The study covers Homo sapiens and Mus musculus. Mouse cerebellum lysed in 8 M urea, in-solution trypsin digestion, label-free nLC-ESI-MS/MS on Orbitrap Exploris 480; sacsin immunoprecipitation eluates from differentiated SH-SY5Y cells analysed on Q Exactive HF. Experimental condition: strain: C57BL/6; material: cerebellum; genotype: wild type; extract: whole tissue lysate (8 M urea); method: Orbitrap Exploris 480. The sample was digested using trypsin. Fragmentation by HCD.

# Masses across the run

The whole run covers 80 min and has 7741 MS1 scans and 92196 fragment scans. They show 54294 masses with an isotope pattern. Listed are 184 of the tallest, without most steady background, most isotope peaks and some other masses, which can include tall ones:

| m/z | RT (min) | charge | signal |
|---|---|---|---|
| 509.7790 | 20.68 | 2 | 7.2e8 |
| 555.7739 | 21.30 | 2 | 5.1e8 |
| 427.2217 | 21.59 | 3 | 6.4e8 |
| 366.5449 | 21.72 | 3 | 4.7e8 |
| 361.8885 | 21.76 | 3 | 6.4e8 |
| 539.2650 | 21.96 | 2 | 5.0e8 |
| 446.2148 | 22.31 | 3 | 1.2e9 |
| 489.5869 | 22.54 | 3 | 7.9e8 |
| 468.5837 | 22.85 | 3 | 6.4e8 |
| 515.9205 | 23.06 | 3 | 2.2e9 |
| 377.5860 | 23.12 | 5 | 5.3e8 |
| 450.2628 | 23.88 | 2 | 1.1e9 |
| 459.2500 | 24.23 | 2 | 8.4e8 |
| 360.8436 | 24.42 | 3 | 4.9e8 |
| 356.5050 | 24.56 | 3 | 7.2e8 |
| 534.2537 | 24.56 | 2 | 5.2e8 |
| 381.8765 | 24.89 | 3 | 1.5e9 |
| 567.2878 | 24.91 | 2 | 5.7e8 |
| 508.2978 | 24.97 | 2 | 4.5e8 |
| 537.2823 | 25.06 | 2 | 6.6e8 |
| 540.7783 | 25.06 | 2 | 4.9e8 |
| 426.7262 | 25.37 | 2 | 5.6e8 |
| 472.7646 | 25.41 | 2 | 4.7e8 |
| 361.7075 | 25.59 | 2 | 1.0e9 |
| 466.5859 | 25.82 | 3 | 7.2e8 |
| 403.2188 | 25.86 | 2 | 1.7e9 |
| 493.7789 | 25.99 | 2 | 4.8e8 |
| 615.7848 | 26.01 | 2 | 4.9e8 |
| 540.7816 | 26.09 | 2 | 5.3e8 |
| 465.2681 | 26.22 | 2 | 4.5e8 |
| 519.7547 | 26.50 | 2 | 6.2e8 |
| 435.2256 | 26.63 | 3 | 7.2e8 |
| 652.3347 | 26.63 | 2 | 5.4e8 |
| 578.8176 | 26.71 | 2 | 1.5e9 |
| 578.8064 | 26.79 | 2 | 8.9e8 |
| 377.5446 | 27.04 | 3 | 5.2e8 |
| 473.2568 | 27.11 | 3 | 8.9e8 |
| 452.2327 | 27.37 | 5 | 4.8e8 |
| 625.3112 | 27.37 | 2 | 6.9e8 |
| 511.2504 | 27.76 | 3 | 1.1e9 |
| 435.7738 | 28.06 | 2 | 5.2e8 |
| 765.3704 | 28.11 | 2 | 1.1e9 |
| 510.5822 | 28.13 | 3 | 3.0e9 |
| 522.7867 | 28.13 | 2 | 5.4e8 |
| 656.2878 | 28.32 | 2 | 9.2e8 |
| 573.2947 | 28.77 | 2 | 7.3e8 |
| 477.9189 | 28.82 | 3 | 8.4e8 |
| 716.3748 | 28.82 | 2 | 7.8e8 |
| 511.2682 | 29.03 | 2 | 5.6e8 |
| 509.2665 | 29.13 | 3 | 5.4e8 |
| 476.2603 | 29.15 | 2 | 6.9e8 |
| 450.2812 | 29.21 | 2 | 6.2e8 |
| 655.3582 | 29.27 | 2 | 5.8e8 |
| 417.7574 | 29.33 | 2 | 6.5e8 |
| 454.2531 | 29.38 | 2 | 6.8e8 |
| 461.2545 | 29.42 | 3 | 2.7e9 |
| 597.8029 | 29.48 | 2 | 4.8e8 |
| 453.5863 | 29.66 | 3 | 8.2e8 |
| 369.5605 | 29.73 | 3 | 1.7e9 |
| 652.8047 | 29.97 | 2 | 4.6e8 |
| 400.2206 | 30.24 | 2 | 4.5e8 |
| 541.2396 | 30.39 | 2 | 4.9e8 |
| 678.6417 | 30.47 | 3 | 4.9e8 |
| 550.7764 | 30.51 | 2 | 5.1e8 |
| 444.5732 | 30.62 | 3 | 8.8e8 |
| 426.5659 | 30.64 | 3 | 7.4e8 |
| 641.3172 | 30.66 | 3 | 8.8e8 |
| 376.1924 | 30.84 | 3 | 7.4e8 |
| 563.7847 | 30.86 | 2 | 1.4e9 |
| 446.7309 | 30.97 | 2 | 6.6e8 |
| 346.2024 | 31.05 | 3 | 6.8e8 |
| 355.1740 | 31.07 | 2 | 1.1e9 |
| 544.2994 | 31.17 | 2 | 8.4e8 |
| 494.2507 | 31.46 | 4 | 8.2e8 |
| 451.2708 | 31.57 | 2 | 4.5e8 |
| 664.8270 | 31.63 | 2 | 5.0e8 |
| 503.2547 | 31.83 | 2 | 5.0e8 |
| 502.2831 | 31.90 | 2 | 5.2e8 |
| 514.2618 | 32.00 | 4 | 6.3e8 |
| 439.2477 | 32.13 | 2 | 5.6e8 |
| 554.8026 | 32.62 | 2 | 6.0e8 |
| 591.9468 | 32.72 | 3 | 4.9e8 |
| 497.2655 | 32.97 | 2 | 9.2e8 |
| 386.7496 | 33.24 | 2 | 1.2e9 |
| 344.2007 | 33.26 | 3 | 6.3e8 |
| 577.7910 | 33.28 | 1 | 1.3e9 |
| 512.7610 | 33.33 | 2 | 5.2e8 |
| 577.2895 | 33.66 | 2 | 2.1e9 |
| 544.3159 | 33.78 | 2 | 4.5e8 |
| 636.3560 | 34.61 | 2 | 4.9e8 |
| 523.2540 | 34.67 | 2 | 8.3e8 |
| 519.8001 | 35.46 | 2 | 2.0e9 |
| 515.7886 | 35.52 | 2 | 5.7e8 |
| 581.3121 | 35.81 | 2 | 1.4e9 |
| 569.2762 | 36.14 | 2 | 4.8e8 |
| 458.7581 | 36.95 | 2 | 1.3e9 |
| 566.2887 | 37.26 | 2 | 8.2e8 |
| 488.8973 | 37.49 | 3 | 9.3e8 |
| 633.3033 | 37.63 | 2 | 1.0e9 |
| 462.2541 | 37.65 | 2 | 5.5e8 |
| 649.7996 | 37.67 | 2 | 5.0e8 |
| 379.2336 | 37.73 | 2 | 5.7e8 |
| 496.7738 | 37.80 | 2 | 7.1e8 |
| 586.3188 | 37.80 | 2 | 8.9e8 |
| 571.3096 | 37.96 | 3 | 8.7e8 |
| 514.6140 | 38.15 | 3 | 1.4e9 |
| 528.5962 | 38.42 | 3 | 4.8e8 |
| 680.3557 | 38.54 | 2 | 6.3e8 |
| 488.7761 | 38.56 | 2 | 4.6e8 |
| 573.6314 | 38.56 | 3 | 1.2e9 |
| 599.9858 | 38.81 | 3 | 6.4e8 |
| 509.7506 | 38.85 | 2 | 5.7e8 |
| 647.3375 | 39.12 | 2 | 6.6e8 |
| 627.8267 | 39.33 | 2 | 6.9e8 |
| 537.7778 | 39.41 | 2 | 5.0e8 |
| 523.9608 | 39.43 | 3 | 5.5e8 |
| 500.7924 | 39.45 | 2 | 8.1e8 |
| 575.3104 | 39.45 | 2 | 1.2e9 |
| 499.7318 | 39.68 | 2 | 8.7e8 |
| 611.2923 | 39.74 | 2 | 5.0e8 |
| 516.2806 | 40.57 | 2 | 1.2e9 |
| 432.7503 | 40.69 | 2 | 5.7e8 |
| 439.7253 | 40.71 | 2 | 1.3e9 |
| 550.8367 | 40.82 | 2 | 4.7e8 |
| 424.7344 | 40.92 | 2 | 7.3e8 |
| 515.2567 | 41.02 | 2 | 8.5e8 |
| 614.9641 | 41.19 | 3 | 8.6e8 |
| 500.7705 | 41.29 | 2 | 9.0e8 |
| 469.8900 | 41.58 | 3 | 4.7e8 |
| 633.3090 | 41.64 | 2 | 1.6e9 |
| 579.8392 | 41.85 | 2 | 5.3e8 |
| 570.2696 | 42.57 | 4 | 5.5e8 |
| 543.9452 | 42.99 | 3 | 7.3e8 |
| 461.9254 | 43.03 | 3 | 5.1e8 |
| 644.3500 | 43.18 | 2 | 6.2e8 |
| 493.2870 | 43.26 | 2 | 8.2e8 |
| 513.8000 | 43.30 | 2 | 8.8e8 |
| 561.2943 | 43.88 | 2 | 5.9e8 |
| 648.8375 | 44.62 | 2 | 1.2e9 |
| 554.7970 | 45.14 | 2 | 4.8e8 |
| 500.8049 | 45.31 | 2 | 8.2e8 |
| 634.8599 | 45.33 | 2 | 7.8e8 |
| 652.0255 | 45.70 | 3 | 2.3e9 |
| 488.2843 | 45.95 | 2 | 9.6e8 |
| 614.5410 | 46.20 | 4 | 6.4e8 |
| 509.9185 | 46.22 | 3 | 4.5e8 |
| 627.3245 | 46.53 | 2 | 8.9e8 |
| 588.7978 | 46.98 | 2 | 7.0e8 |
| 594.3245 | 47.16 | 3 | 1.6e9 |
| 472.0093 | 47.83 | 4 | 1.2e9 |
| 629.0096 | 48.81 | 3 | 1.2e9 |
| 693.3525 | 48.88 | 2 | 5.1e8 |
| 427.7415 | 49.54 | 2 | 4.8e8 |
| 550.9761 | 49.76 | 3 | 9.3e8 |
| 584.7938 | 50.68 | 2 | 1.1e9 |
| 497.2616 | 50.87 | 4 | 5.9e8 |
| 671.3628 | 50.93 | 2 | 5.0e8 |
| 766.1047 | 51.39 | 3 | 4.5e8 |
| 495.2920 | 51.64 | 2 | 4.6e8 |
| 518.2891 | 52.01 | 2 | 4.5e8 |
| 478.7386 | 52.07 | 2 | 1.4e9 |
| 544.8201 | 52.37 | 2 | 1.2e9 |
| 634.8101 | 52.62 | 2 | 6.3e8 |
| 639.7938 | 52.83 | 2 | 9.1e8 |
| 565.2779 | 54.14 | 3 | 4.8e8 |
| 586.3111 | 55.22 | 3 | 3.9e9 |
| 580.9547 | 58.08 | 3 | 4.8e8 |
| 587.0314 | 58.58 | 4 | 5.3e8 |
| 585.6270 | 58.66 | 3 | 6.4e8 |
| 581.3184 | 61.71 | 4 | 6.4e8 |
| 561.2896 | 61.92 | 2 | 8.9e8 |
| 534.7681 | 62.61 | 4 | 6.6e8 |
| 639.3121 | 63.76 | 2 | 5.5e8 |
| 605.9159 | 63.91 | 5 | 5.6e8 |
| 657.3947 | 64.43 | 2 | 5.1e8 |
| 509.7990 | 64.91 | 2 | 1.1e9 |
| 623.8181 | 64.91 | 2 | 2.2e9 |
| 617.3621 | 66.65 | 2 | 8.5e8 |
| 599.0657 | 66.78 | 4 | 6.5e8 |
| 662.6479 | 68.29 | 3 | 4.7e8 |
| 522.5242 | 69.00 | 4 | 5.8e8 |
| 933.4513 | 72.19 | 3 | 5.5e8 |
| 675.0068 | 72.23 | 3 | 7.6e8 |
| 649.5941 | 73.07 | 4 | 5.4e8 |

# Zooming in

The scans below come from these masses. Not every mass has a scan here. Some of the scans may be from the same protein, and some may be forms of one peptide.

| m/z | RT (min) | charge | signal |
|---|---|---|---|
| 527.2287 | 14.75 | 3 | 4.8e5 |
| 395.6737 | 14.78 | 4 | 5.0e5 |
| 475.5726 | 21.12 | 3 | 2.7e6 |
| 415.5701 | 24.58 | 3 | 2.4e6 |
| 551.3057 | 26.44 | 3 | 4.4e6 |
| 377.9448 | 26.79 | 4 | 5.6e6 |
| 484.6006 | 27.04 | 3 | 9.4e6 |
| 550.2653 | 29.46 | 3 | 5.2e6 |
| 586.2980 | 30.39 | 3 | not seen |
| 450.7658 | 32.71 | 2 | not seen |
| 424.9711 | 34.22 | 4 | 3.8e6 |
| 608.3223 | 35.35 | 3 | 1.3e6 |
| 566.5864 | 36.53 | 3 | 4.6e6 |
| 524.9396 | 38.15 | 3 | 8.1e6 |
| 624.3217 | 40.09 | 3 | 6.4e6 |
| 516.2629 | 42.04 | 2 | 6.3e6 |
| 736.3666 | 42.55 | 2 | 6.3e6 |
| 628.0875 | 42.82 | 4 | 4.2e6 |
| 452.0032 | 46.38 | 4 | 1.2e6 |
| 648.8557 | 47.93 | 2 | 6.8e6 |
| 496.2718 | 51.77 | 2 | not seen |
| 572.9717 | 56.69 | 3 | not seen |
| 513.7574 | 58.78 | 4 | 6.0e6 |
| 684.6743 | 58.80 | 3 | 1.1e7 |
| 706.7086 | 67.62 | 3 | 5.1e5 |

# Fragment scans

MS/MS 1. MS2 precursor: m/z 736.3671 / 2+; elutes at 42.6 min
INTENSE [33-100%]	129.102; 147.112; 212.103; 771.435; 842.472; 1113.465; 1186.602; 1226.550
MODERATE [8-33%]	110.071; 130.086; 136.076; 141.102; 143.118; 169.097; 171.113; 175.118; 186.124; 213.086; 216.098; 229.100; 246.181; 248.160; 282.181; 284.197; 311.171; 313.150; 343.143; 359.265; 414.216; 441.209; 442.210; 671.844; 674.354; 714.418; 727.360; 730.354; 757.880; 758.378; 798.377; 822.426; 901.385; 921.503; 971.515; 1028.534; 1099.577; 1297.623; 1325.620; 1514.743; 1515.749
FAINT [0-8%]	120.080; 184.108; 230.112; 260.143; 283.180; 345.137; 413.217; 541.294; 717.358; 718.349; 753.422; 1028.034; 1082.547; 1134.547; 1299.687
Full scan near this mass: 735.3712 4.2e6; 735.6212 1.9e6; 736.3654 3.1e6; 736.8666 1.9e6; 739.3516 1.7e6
Fragment assignments:
mz,ion
147.112,y1
246.181,y2
359.265,y3
674.354,y6
671.844,y11(2+)
798.377,b6
901.385,b7
1113.465,b9
1226.550,b10
1325.620,b11
129.102,y1-18
130.086,y1-17
1297.623,a11
727.360,parent-18(2+)
136.076,imm. Y
Putative peptide: ERYSYVCPDLVK - 0.99

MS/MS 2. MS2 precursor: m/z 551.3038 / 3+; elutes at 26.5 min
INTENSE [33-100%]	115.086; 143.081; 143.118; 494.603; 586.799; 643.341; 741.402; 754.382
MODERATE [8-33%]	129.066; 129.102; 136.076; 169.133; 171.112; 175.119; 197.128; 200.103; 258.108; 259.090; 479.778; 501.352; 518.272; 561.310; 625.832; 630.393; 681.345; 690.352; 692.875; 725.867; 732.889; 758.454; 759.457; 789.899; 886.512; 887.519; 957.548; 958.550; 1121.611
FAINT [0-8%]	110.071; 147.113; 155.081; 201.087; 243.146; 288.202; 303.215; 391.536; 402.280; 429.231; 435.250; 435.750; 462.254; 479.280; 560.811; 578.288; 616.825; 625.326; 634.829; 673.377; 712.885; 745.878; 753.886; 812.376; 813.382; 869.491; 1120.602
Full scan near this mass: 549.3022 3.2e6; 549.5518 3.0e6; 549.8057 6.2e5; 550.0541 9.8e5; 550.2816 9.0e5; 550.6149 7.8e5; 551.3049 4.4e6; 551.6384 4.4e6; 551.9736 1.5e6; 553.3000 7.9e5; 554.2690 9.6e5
Fragment assignments:
mz,ion
175.119,y1
518.272,y8(2+)
586.799,y9(2+)
643.341,y10(2+)
692.875,y11(2+)
462.254,y11(3+)
741.402,y12(2+)
494.603,y12(3+)
171.112,b2
578.288,y9-17(2+)
634.829,y10-17(2+)
732.889,y12-17(2+)
429.231,b8-17(2+)
143.118,a2
110.071,imm. H
136.076,imm. Y
Putative peptide: AVPVIHQEGNRLYR - 0.90
Probably co-isolated: AAGAEEYAQQEVVKR (3+), giving b2 143.081, b3 200.103, y2 303.215, y3 402.280, y4 501.352, y5 630.393, y6 758.454, y7 886.512, y8 957.548

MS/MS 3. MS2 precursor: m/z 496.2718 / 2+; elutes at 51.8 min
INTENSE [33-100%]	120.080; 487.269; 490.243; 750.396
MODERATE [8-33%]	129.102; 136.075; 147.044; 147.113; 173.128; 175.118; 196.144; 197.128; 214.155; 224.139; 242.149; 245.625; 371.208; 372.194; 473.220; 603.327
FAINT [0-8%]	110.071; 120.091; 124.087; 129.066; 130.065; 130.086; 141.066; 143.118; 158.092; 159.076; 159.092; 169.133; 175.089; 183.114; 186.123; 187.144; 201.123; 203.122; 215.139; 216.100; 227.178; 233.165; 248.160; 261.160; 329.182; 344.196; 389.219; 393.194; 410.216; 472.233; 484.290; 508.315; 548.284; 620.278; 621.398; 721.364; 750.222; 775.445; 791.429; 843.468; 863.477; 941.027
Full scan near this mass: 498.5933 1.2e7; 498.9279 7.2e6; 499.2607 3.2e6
Fragment assignments:
mz,ion
175.118,y1
393.194,y3
490.243,y4
245.625,y4(2+)
603.327,y5
750.396,y6
863.477,y7
242.149,b2
389.219,b3
158.092,y1-17
472.233,y4-18
473.220,y4-17
224.139,b2-18
371.208,b3-18
372.194,b3-17
484.290,b4-18
214.155,a2
487.269,parent-18(2+)
233.165,internal LF-28
261.160,internal LF
120.080,imm. F
Putative peptide: QLFLPSMR - 0.99

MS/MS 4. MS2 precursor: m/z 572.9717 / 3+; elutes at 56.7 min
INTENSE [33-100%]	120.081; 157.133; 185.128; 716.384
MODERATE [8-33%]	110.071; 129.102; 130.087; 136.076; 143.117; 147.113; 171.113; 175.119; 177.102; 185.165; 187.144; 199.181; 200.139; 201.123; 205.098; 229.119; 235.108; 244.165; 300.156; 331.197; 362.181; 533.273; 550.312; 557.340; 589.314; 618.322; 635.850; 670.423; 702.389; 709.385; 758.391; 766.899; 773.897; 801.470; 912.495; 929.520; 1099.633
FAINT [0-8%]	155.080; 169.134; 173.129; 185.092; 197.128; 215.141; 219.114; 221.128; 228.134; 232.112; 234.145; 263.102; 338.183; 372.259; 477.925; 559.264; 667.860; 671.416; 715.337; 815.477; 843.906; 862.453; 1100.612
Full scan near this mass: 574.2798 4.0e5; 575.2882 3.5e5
Fragment assignments:
mz,ion
147.113,y1
244.165,y2
372.259,y3
557.340,y5
670.423,y6
801.470,y7
929.520,y8
1099.633,y10
550.312,y10(2+)
635.850,y12(2+)
709.385,y13(2+)
766.899,y14(2+)
185.128,b2
300.156,b3
129.102,y1-18
130.087,y1-17
912.495,y8-17
758.391,y14-17(2+)
157.133,a2
143.117,internal GL-28
171.113,internal GL
177.102,internal FG-28
201.123,internal LD-28
205.098,internal FG
229.119,internal LD
235.108,internal DF-28
263.102,internal DF
120.081,imm. F
Putative peptide: ALDFGNGLQMLGQKPK - 0.99

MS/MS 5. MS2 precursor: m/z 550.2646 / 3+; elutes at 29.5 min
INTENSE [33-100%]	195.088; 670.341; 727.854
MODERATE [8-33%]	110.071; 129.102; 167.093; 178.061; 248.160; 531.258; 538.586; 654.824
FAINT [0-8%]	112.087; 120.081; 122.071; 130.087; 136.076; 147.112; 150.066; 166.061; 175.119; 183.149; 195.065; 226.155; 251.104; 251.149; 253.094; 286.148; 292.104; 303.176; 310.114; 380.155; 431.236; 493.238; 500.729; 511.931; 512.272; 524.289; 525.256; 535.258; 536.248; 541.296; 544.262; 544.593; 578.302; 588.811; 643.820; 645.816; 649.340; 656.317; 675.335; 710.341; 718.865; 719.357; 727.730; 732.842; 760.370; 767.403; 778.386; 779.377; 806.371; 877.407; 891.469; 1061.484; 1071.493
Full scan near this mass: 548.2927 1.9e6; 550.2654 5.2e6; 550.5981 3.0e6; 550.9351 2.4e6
Fragment assignments:
mz,ion
175.119,y1
303.176,y2
431.236,y3
578.302,y4
649.340,y5
778.386,y6
891.469,y7
524.289,y8(2+)
588.811,y9(2+)
670.341,y10(2+)
727.854,y11(2+)
531.258,y12(3+)
195.088,b2
310.114,b3
500.729,b8(2+)
1071.493,b9
536.248,b9(2+)
286.148,y2-17
760.370,y6-18
292.104,b3-18
167.093,a2
544.262,parent-18(3+)
544.593,parent-17(3+)
253.094,internal HD
110.071,imm. H
112.087,imm. R-17
120.081,imm. F
136.076,imm. Y
Putative peptide: GHDYERLEAFQQR - 0.99

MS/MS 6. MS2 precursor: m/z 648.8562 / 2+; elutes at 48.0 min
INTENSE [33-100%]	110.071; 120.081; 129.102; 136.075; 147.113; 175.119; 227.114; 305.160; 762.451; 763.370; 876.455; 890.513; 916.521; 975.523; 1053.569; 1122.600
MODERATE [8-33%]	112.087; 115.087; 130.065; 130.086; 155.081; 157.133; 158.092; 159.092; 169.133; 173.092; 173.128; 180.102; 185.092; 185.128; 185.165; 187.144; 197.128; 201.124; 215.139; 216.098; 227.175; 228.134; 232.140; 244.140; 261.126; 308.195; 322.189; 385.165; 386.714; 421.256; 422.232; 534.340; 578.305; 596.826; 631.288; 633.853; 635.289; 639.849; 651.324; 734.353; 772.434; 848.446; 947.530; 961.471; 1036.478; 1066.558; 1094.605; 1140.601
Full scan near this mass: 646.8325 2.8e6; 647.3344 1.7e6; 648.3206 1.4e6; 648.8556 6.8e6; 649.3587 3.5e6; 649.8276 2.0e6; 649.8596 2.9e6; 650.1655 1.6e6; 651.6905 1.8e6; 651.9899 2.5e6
Fragment assignments:
mz,ion
175.119,y1
322.189,y2
421.256,y3
534.340,y4
762.451,y6
890.513,y7
1053.569,y8
244.140,b2
763.370,b6
876.455,b7
975.523,b8
1122.600,b9
158.092,y1-17
305.160,y2-17
596.826,y9-17(2+)
227.114,b2-17
947.530,a8
1094.605,a9
639.849,parent-18(2+)
227.175,internal IL
112.087,imm. R-17
120.081,imm. F
136.075,imm. Y
Putative peptide: SRYQDILVFR - 0.99

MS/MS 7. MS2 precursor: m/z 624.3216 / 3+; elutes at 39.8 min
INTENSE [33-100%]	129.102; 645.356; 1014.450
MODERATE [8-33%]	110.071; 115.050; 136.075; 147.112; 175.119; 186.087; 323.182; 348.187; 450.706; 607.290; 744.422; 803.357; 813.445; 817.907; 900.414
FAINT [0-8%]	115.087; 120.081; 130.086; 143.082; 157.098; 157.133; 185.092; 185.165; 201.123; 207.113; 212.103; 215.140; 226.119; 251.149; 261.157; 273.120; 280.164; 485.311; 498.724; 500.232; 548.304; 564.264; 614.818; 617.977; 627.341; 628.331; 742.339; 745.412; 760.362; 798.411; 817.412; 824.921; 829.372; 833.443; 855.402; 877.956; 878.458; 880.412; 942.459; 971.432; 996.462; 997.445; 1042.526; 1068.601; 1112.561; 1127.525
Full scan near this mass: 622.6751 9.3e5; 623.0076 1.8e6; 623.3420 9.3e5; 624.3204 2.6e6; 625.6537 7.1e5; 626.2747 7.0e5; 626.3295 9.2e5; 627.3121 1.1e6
Fragment assignments:
mz,ion
147.112,y1
261.157,y2
348.187,y3
548.304,y5
645.356,y6
323.182,y6(2+)
744.422,y7
1068.601,y10
115.050,b1
186.087,b2
273.120,b3
803.357,b8
900.414,b9
450.706,b9(2+)
1014.450,b10
1127.525,b11
564.264,b11(2+)
129.102,y1-18
130.086,y1-17
627.341,y6-18
628.331,y6-17
498.724,b10-18(2+)
157.098,internal PS-28
185.092,internal PS
201.123,internal SI
212.103,internal PN
Putative peptide: (carb)-AASGTKEDPNLVPSISNK - 0.85

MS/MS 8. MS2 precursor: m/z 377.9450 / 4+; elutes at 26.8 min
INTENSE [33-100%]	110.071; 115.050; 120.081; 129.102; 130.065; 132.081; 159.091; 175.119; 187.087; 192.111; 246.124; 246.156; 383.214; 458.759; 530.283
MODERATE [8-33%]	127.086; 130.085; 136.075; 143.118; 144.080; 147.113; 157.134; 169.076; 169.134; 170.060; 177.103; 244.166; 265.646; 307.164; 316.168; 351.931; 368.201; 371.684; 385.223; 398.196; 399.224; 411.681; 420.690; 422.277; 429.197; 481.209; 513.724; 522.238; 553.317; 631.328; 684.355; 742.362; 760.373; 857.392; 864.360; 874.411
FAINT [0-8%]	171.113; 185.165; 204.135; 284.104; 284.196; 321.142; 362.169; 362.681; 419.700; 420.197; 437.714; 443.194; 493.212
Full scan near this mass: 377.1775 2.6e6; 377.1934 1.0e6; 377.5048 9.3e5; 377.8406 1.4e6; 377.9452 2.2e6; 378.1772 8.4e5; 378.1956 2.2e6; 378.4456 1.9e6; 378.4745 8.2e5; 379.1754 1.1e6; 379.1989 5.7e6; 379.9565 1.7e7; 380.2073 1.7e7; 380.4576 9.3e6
Fragment assignments:
mz,ion
147.113,y1
422.277,y3
553.317,y4
684.355,y5
129.102,y1-18
130.085,y1-17
398.196,y6-17(2+)
120.081,imm. F
Putative peptide: NEEKPVQMMFKK - 0.90

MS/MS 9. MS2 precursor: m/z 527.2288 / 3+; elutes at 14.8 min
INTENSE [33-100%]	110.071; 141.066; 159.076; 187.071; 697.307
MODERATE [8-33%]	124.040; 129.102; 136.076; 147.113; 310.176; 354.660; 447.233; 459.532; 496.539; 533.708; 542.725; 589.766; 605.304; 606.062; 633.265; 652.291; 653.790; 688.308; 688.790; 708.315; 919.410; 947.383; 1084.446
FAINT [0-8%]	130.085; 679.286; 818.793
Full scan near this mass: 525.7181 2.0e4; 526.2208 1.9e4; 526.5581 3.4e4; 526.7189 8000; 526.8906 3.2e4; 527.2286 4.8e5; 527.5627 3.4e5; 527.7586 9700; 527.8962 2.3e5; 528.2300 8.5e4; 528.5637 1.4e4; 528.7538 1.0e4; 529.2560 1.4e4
Fragment assignments:
mz,ion
147.113,y1
310.176,y2
447.233,y3
605.304,y5
708.315,y6
354.660,y6(2+)
919.410,y8
589.766,y10(2+)
653.790,y11(2+)
697.307,y12(2+)
187.071,b2
129.102,y1-18
130.085,y1-17
688.308,y12-18(2+)
688.790,y12-17(2+)
159.076,a2
110.071,imm. H
136.076,imm. Y
Putative peptide: GESQRCPNCGTHYK - 0.99

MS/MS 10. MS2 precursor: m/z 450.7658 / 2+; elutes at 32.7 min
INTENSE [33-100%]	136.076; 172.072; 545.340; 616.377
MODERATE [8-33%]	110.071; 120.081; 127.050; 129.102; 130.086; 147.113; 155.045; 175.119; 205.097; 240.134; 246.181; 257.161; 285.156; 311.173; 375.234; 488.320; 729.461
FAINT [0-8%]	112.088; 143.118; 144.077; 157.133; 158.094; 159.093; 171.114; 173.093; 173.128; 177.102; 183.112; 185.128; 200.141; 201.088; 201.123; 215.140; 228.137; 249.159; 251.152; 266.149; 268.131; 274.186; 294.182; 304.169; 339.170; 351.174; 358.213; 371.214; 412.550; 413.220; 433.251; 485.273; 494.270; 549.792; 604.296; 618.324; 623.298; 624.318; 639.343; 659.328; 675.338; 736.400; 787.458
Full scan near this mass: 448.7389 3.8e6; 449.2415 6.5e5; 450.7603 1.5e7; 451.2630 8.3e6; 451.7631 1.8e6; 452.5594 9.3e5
Fragment assignments:
mz,ion
175.119,y1
274.186,y2
375.234,y3
488.320,y4
545.340,y5
616.377,y6
729.461,y7
172.072,b2
285.156,b3
158.094,y1-17
358.213,y3-17
155.045,b2-17
268.131,b3-17
339.170,b4-17
144.077,a2
257.161,a3
143.118,internal GL-28
157.133,internal LA-28
171.114,internal GL
173.128,internal TV-28
183.112,internal TV-18
185.128,internal LA
201.123,internal TV
215.140,internal LT
112.088,imm. R-17
Putative peptide: GNLAGLTVR - 0.99

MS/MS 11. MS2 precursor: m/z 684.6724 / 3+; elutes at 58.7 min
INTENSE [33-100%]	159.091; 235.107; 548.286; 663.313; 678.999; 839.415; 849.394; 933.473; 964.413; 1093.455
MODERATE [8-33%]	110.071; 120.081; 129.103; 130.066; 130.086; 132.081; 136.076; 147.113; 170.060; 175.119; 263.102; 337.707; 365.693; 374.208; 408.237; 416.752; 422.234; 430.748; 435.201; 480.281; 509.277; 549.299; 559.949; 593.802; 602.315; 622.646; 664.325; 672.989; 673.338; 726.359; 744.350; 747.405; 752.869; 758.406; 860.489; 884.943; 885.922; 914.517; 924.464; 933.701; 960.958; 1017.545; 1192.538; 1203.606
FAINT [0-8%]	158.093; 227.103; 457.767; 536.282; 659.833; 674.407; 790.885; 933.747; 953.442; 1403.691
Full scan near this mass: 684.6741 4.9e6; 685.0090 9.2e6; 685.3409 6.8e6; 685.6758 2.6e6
Fragment assignments:
mz,ion
175.119,y1
435.201,y3
548.286,y4
663.313,y5
849.394,y6
964.413,y7
1093.455,y8
1192.538,y9
884.943,y14(2+)
933.473,y15(2+)
622.646,y15(3+)
747.405,b6
374.208,b6(2+)
860.489,b7
430.748,b7(2+)
480.281,b8(2+)
602.315,b10(2+)
752.869,b12(2+)
158.093,y1-17
924.464,y15-18(2+)
365.693,b6-17(2+)
422.234,b7-17(2+)
593.802,b10-17(2+)
744.350,b12-17(2+)
678.999,parent-17(3+)
674.407,internal PIRHGI
110.071,imm. H
159.091,imm. W
Putative peptide: WPIRHGIVEDWDLMER - 0.99

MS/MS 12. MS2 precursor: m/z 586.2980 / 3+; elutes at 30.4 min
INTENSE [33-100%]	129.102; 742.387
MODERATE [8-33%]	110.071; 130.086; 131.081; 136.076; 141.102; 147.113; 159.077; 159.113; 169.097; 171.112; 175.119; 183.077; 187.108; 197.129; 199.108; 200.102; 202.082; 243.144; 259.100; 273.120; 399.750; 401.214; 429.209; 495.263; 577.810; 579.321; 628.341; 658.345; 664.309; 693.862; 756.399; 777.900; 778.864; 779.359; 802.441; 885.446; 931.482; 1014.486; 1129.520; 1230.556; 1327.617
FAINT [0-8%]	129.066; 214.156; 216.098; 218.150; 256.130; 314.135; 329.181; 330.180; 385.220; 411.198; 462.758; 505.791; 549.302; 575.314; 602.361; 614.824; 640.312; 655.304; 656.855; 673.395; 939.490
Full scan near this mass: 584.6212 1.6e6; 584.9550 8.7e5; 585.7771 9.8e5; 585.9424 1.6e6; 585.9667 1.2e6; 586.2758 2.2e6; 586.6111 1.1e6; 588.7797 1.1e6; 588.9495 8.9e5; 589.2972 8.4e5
Fragment assignments:
mz,ion
175.119,y1
399.750,y7(2+)
505.791,y9(2+)
549.302,y10(2+)
614.824,y11(2+)
658.345,y12(2+)
693.862,y13(2+)
742.387,y14(2+)
495.263,y14(3+)
777.900,y15(2+)
202.082,b2
273.120,b3
256.130,internal SAP
Putative peptide: NSAPASMSPDGTRVIPR selected as M+1 - 0.99

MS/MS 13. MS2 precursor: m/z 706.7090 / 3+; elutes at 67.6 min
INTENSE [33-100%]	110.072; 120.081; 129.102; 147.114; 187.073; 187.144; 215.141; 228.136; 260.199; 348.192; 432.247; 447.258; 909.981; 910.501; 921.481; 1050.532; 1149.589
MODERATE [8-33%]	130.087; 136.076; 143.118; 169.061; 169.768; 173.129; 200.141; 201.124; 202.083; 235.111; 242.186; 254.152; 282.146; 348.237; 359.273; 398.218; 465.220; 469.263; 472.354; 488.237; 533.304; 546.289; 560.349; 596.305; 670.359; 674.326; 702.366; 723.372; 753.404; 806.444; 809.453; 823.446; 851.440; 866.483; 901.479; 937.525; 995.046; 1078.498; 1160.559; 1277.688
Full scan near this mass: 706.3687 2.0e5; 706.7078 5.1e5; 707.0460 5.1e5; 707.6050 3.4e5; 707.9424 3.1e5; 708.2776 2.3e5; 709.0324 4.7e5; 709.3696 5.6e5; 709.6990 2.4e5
Fragment assignments:
mz,ion
147.114,y1
432.247,y4
546.289,y5
806.444,y7
921.481,y8
1050.532,y9
1149.589,y10
1277.688,y11
809.453,y14(2+)
866.483,y15(2+)
909.981,y16(2+)
995.046,y18(2+)
187.073,b2
129.102,y1-18
130.087,y1-17
901.479,y16-17(2+)
169.061,b2-18
282.146,b3-18
596.305,b6-18
823.446,b8-18
120.081,imm. F
Putative peptide: EGLSNINLKVEDFLNPSTK - 0.99

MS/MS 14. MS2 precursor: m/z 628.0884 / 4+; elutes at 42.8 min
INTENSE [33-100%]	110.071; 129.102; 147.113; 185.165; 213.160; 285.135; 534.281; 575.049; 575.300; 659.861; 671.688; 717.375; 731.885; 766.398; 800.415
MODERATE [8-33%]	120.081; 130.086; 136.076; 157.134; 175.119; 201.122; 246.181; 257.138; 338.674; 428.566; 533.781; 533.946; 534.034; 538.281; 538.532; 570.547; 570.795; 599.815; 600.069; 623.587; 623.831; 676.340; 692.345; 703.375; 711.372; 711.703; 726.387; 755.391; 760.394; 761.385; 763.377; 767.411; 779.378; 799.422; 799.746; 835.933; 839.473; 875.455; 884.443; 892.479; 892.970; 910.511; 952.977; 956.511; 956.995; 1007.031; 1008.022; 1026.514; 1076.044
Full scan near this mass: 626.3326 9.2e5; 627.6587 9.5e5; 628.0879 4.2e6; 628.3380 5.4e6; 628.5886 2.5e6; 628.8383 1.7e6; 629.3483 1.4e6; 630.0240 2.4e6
Fragment assignments:
mz,ion
147.113,y1
246.181,y2
659.861,y12(2+)
703.375,y13(2+)
731.885,y14(2+)
800.415,y15(2+)
533.946,y15(3+)
835.933,y16(2+)
892.479,y17(2+)
956.511,y18(2+)
1007.031,y19(2+)
671.688,y19(3+)
538.281,y20(4+)
766.398,y21(3+)
575.049,y21(4+)
799.422,y22(3+)
599.815,y22(4+)
213.160,b2
726.387,b6
839.473,b7
910.511,b8
717.375,b20(3+)
755.391,b21(3+)
129.102,y1-18
130.086,y1-17
185.165,a2
623.587,parent-18(4+)
623.831,parent-17(4+)
257.138,internal FH-28
285.135,internal FH
110.071,imm. H
120.081,imm. F
534.281,y15(3+) M+1
538.532,y20(4+) M+1
575.300,y21(4+) M+1
600.069,y22(4+) M+1
Putative peptide: LVFHTQLAHGSPTGRIEGFTNVK - 0.99

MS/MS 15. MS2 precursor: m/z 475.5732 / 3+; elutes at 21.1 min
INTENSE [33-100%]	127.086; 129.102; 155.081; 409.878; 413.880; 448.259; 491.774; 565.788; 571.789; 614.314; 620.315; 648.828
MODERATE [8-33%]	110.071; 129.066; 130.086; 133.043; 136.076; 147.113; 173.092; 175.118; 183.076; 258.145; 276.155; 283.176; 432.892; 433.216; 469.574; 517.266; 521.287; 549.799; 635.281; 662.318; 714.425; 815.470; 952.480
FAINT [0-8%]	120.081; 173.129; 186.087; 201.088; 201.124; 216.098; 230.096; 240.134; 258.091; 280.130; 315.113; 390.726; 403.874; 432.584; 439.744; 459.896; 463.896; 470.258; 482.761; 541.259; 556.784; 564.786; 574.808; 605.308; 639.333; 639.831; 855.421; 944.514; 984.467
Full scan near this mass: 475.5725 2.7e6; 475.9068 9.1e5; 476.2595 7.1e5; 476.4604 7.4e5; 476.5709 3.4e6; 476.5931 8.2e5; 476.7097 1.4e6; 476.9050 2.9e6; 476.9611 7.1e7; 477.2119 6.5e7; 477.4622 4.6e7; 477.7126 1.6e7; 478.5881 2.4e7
Fragment assignments:
mz,ion
175.118,y1
448.259,y8(2+)
491.774,y9(2+)
571.789,y10(2+)
620.315,y11(2+)
413.880,y11(3+)
648.828,y12(2+)
129.066,b2
186.087,b3
390.726,y7-18(2+)
439.744,y8-17(2+)
469.574,parent-18(3+)
315.113,internal GPC(cam)
133.043,imm. C(cam)
Putative peptide: GAGPC(cam)SPGLERAPR - 0.90

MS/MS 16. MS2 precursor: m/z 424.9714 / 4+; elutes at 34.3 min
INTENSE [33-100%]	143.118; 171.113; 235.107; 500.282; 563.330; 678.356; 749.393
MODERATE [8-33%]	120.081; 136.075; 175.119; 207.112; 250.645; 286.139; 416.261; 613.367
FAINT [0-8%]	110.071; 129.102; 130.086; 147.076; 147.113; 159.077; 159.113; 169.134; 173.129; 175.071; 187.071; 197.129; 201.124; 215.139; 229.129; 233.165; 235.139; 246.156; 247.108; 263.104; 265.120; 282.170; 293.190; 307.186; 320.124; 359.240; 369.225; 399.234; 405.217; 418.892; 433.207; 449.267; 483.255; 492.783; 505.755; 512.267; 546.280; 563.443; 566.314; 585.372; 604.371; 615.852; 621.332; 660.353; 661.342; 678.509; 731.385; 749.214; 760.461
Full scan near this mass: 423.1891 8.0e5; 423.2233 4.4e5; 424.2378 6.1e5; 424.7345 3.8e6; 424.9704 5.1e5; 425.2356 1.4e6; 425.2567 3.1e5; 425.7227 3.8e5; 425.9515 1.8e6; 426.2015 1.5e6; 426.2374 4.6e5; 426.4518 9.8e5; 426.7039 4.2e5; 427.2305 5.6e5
Fragment assignments:
mz,ion
147.113,y1
604.371,y5
760.461,y7
449.267,y8(2+)
492.783,y9(2+)
566.314,y10(2+)
615.852,y11(2+)
129.102,y1-18
130.086,y1-17
265.120,a2
110.071,imm. H
120.081,imm. F
136.075,imm. Y
Putative peptide: EYSSVFSHGVSITRK - 0.90

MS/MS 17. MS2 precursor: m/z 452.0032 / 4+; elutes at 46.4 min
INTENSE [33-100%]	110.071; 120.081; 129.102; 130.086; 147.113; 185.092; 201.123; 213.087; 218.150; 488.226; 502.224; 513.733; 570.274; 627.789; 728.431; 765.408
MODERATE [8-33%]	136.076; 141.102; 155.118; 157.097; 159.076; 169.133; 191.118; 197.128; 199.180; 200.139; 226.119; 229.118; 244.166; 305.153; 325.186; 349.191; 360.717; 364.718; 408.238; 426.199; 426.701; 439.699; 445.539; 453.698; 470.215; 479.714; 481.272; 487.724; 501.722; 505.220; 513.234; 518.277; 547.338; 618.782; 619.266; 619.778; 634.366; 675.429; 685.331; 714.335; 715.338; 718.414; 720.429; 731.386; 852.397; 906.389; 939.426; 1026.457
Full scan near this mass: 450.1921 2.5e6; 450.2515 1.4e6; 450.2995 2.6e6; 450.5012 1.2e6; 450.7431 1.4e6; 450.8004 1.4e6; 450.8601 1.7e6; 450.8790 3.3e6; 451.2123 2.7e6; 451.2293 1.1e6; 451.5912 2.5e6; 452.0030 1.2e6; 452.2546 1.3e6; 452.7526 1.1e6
Fragment assignments:
mz,ion
147.113,y1
547.338,y4
634.366,y5
765.408,y6
481.272,y8(2+)
518.277,b4
731.386,b6
129.102,y1-18
130.086,y1-17
120.081,imm. F
Putative peptide: IRTM(ox)VNLPVMSPFRK - 0.99

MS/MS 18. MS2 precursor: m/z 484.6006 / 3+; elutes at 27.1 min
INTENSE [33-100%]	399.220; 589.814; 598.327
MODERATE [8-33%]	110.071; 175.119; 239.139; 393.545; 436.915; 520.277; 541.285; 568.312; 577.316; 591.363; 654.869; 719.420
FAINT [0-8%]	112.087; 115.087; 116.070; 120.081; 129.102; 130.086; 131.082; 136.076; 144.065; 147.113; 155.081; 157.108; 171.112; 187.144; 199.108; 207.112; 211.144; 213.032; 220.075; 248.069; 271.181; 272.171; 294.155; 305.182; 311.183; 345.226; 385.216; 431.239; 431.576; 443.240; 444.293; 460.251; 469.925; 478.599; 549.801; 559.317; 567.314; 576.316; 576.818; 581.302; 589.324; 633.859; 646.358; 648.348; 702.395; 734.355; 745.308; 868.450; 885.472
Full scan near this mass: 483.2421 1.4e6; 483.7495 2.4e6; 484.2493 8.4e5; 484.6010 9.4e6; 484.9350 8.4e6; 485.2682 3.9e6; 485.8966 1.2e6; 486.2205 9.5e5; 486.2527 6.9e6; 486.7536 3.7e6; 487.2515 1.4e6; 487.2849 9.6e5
Fragment assignments:
mz,ion
175.119,y1
272.171,y2
885.472,y8
443.240,y8(2+)
549.801,y10(2+)
598.327,y11(2+)
399.220,y11(3+)
654.869,y12(2+)
436.915,y12(3+)
144.065,b1
157.108,y1-18
868.450,y8-17
541.285,y10-17(2+)
589.324,y11-18(2+)
589.814,y11-17(2+)
239.139,b2-18
116.070,a1
478.599,parent-18(3+)
155.081,internal PG
171.112,internal PT-28
199.108,internal PT
211.144,internal LP
311.183,internal PGR
112.087,imm. R-17
Putative peptide: (ac)-TLPGRPTGMARPR - 0.99

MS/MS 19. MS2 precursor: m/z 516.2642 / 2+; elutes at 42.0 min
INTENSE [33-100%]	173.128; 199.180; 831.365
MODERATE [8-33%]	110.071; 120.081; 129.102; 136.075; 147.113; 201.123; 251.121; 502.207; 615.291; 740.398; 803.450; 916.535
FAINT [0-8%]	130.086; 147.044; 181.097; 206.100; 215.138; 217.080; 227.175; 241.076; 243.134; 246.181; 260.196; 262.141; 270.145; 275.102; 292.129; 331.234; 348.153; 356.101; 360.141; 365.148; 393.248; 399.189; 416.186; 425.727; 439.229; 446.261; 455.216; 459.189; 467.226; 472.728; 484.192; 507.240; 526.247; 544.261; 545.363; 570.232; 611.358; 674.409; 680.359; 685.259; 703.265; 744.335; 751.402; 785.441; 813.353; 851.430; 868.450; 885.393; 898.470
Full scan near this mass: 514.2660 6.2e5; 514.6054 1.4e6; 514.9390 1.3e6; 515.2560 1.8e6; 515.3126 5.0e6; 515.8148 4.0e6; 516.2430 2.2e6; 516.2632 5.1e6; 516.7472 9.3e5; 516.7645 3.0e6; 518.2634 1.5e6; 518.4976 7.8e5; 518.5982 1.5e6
Fragment assignments:
mz,ion
147.113,y1
246.181,y2
393.248,y3
611.358,y5
740.398,y6
868.450,y7
292.129,b2
129.102,y1-18
130.086,y1-17
851.430,y7-17
425.727,y7-18(2+)
275.102,b2-17
120.081,imm. F
136.075,imm. Y
Putative peptide: YQEAFFVK - 0.99
Probably co-isolated: IIEETLALK (2+), giving b2 227.175, y2 260.196, y3 331.234, y5 545.363, y6 674.409, y7 803.450, y8 916.535

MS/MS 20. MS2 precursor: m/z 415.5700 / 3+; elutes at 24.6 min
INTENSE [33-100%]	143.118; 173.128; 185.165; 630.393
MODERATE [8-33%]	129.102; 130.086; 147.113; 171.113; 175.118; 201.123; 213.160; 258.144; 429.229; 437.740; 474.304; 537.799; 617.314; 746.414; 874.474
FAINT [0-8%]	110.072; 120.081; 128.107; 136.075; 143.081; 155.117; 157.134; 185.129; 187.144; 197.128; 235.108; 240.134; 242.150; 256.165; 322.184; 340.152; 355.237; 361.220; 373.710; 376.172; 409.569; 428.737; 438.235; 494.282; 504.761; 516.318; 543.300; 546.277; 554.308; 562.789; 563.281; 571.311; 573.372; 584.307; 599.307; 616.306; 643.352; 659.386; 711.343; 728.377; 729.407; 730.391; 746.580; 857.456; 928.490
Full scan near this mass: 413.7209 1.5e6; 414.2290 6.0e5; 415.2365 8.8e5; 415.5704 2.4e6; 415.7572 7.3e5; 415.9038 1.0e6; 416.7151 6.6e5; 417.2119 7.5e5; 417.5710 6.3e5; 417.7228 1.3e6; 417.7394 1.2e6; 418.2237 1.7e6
Fragment assignments:
mz,ion
147.113,y1
659.386,y5
746.414,y6
373.710,y6(2+)
874.474,y7
437.740,y7(2+)
494.282,y8(2+)
537.799,y9(2+)
171.113,b2
258.144,b3
428.737,b8(2+)
129.102,y1-18
130.086,y1-17
429.229,y7-17(2+)
240.134,b3-18
143.118,a2
409.569,parent-18(3+)
Putative peptide: GLSLQSNRIEK - 0.99

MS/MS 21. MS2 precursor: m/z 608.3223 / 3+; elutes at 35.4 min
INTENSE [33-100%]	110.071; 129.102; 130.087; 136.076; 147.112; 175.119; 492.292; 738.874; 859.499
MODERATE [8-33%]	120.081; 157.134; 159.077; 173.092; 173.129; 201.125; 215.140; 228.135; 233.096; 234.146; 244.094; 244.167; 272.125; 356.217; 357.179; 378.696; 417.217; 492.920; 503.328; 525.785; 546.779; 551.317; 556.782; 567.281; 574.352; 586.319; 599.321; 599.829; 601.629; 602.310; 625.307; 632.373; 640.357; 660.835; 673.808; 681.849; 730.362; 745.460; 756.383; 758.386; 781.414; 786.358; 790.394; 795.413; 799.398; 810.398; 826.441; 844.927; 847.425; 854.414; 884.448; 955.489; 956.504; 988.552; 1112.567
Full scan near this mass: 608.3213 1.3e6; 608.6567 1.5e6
Fragment assignments:
mz,ion
147.112,y1
234.146,y2
574.352,y5
356.217,y6(2+)
826.441,y7
756.383,b6
378.696,b6(2+)
884.448,b7
1112.567,b9
556.782,b9(2+)
625.307,b10(2+)
681.849,b11(2+)
738.874,b12(2+)
795.413,b13(2+)
129.102,y1-18
130.087,y1-17
525.785,y9-17(2+)
730.362,b12-17(2+)
602.310,parent-18(3+)
357.179,internal DQL
110.071,imm. H
136.076,imm. Y
Putative peptide: HRYIADQLDHLNISK - 0.99

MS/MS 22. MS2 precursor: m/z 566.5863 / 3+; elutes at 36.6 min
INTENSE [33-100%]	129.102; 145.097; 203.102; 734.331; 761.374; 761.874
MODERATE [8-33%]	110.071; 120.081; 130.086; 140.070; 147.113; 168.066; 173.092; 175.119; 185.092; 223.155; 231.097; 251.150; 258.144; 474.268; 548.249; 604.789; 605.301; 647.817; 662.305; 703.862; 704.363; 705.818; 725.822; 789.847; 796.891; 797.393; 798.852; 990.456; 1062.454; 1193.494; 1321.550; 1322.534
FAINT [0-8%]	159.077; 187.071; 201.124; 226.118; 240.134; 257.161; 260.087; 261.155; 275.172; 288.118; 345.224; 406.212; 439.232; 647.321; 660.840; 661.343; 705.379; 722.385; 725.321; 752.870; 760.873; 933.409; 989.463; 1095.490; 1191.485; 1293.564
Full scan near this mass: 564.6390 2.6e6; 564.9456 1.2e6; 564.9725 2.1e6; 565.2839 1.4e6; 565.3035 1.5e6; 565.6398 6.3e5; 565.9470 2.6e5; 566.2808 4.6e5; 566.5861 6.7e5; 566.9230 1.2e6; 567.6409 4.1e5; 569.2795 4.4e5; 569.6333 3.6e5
Fragment assignments:
mz,ion
147.113,y1
275.172,y2
406.212,y3
439.232,y7(2+)
1095.490,y9
548.249,y9(2+)
604.789,y10(2+)
662.305,y11(2+)
705.818,y12(2+)
734.331,y13(2+)
798.852,y14(2+)
231.097,b2
288.118,b3
129.102,y1-18
130.086,y1-17
257.161,y2-18
258.144,y2-17
725.321,y13-18(2+)
725.822,y13-17(2+)
789.847,y14-18(2+)
203.102,a2
260.087,internal GSD
Putative peptide: TEGSDLCDRVSEMQK - 0.99

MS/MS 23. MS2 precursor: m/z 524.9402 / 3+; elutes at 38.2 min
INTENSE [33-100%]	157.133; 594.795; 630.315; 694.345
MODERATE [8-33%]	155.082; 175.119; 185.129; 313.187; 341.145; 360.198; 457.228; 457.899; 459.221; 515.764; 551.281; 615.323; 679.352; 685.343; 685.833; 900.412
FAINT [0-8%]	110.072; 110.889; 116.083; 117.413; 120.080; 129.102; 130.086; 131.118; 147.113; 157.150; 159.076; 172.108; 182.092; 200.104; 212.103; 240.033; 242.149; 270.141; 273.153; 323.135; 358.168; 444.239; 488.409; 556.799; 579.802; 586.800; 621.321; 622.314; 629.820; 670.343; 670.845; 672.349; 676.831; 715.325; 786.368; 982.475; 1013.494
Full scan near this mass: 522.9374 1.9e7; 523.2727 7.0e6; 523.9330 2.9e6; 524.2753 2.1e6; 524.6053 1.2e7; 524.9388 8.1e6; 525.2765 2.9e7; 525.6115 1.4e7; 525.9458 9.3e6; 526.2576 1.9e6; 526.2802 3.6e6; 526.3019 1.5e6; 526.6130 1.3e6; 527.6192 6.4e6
Fragment assignments: no ion series assigned
Putative peptide: unknown

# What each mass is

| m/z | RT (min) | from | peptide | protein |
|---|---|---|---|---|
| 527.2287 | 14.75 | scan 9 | GESQRCPNCGTHYK | Cox5b |
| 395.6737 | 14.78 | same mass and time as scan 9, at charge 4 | GESQRCPNCGTHYK | Cox5b |
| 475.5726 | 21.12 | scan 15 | GAGPC(cam)SPGLERAPR | Itpka |
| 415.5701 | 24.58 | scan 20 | GLSLQSNRIEK | Fez1 |
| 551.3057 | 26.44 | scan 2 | AVPVIHQEGNRLYR | Aip |
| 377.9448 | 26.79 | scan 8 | NEEKPVQMMFKK | Serpinb6 |
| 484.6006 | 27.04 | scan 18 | (ac)-TLPGRPTGMARPR | Itpka |
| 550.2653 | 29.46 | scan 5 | GHDYERLEAFQQR | Dock4 (or a close relative) |
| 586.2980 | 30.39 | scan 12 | NSAPASMSPDGTRVIPR selected as M+1 | Dock4 |
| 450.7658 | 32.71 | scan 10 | GNLAGLTVR | Clstn1 |
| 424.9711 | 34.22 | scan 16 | EYSSVFSHGVSITRK | Dock4 |
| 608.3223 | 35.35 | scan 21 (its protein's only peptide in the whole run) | HRYIADQLDHLNISK | Mrpl57 (rests on one peptide) |
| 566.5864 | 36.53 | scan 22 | TEGSDLCDRVSEMQK | Rpn1 |
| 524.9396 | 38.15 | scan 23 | unassigned | - |
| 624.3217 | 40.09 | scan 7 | (carb)-AASGTKEDPNLVPSISNK | Cox5b |
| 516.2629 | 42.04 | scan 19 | YQEAFFVK | Dock4 |
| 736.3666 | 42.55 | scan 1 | ERYSYVCPDLVK | Actr3 |
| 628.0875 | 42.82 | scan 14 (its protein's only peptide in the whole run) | LVFHTQLAHGSPTGRIEGFTNVK | Gipc1 (rests on one peptide) |
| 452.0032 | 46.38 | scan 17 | IRTM(ox)VNLPVMSPFRK | Itpka |
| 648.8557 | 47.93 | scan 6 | SRYQDILVFR | Srm |
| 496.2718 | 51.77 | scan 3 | QLFLPSMR | Rabif |
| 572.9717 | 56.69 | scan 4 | ALDFGNGLQMLGQKPK | Acsl3 |
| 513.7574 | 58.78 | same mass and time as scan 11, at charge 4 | WPIRHGIVEDWDLMER | Actr3 (or a close relative) |
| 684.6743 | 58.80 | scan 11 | WPIRHGIVEDWDLMER | Actr3 (or a close relative) |
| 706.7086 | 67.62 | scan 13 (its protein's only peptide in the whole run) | EGLSNINLKVEDFLNPSTK | Eef1akmt2 (rests on one peptide) |

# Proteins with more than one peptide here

- Scans 1 and 11: 2 peptides of Actin-related protein 3 (Actr3, Q99JY9). These scans cover residues 76-91 and 229-240 of its 418 residues. 1 of the peptides could also come from a close relative.
- Scans 5, 12, 16 and 19: 4 peptides of Dedicator of cytokinesis protein 4 (Dock4, P59764). These scans cover residues 374-388, 1348-1360, 1529-1536 and 1622-1638 of its 1978 residues. 1 of the peptides could also come from a close relative.
- Scans 7 and 9: 2 peptides of Cytochrome c oxidase subunit 5B, mitochondrial (Cox5b, P19536). These scans cover residues 68-85 and 107-120 of its 128 residues.
- Scans 15, 17 and 18: 3 peptides of Inositol-trisphosphate 3-kinase A (Itpka, Q8R071). These scans cover residues 2-28 and 168-182 of its 459 residues.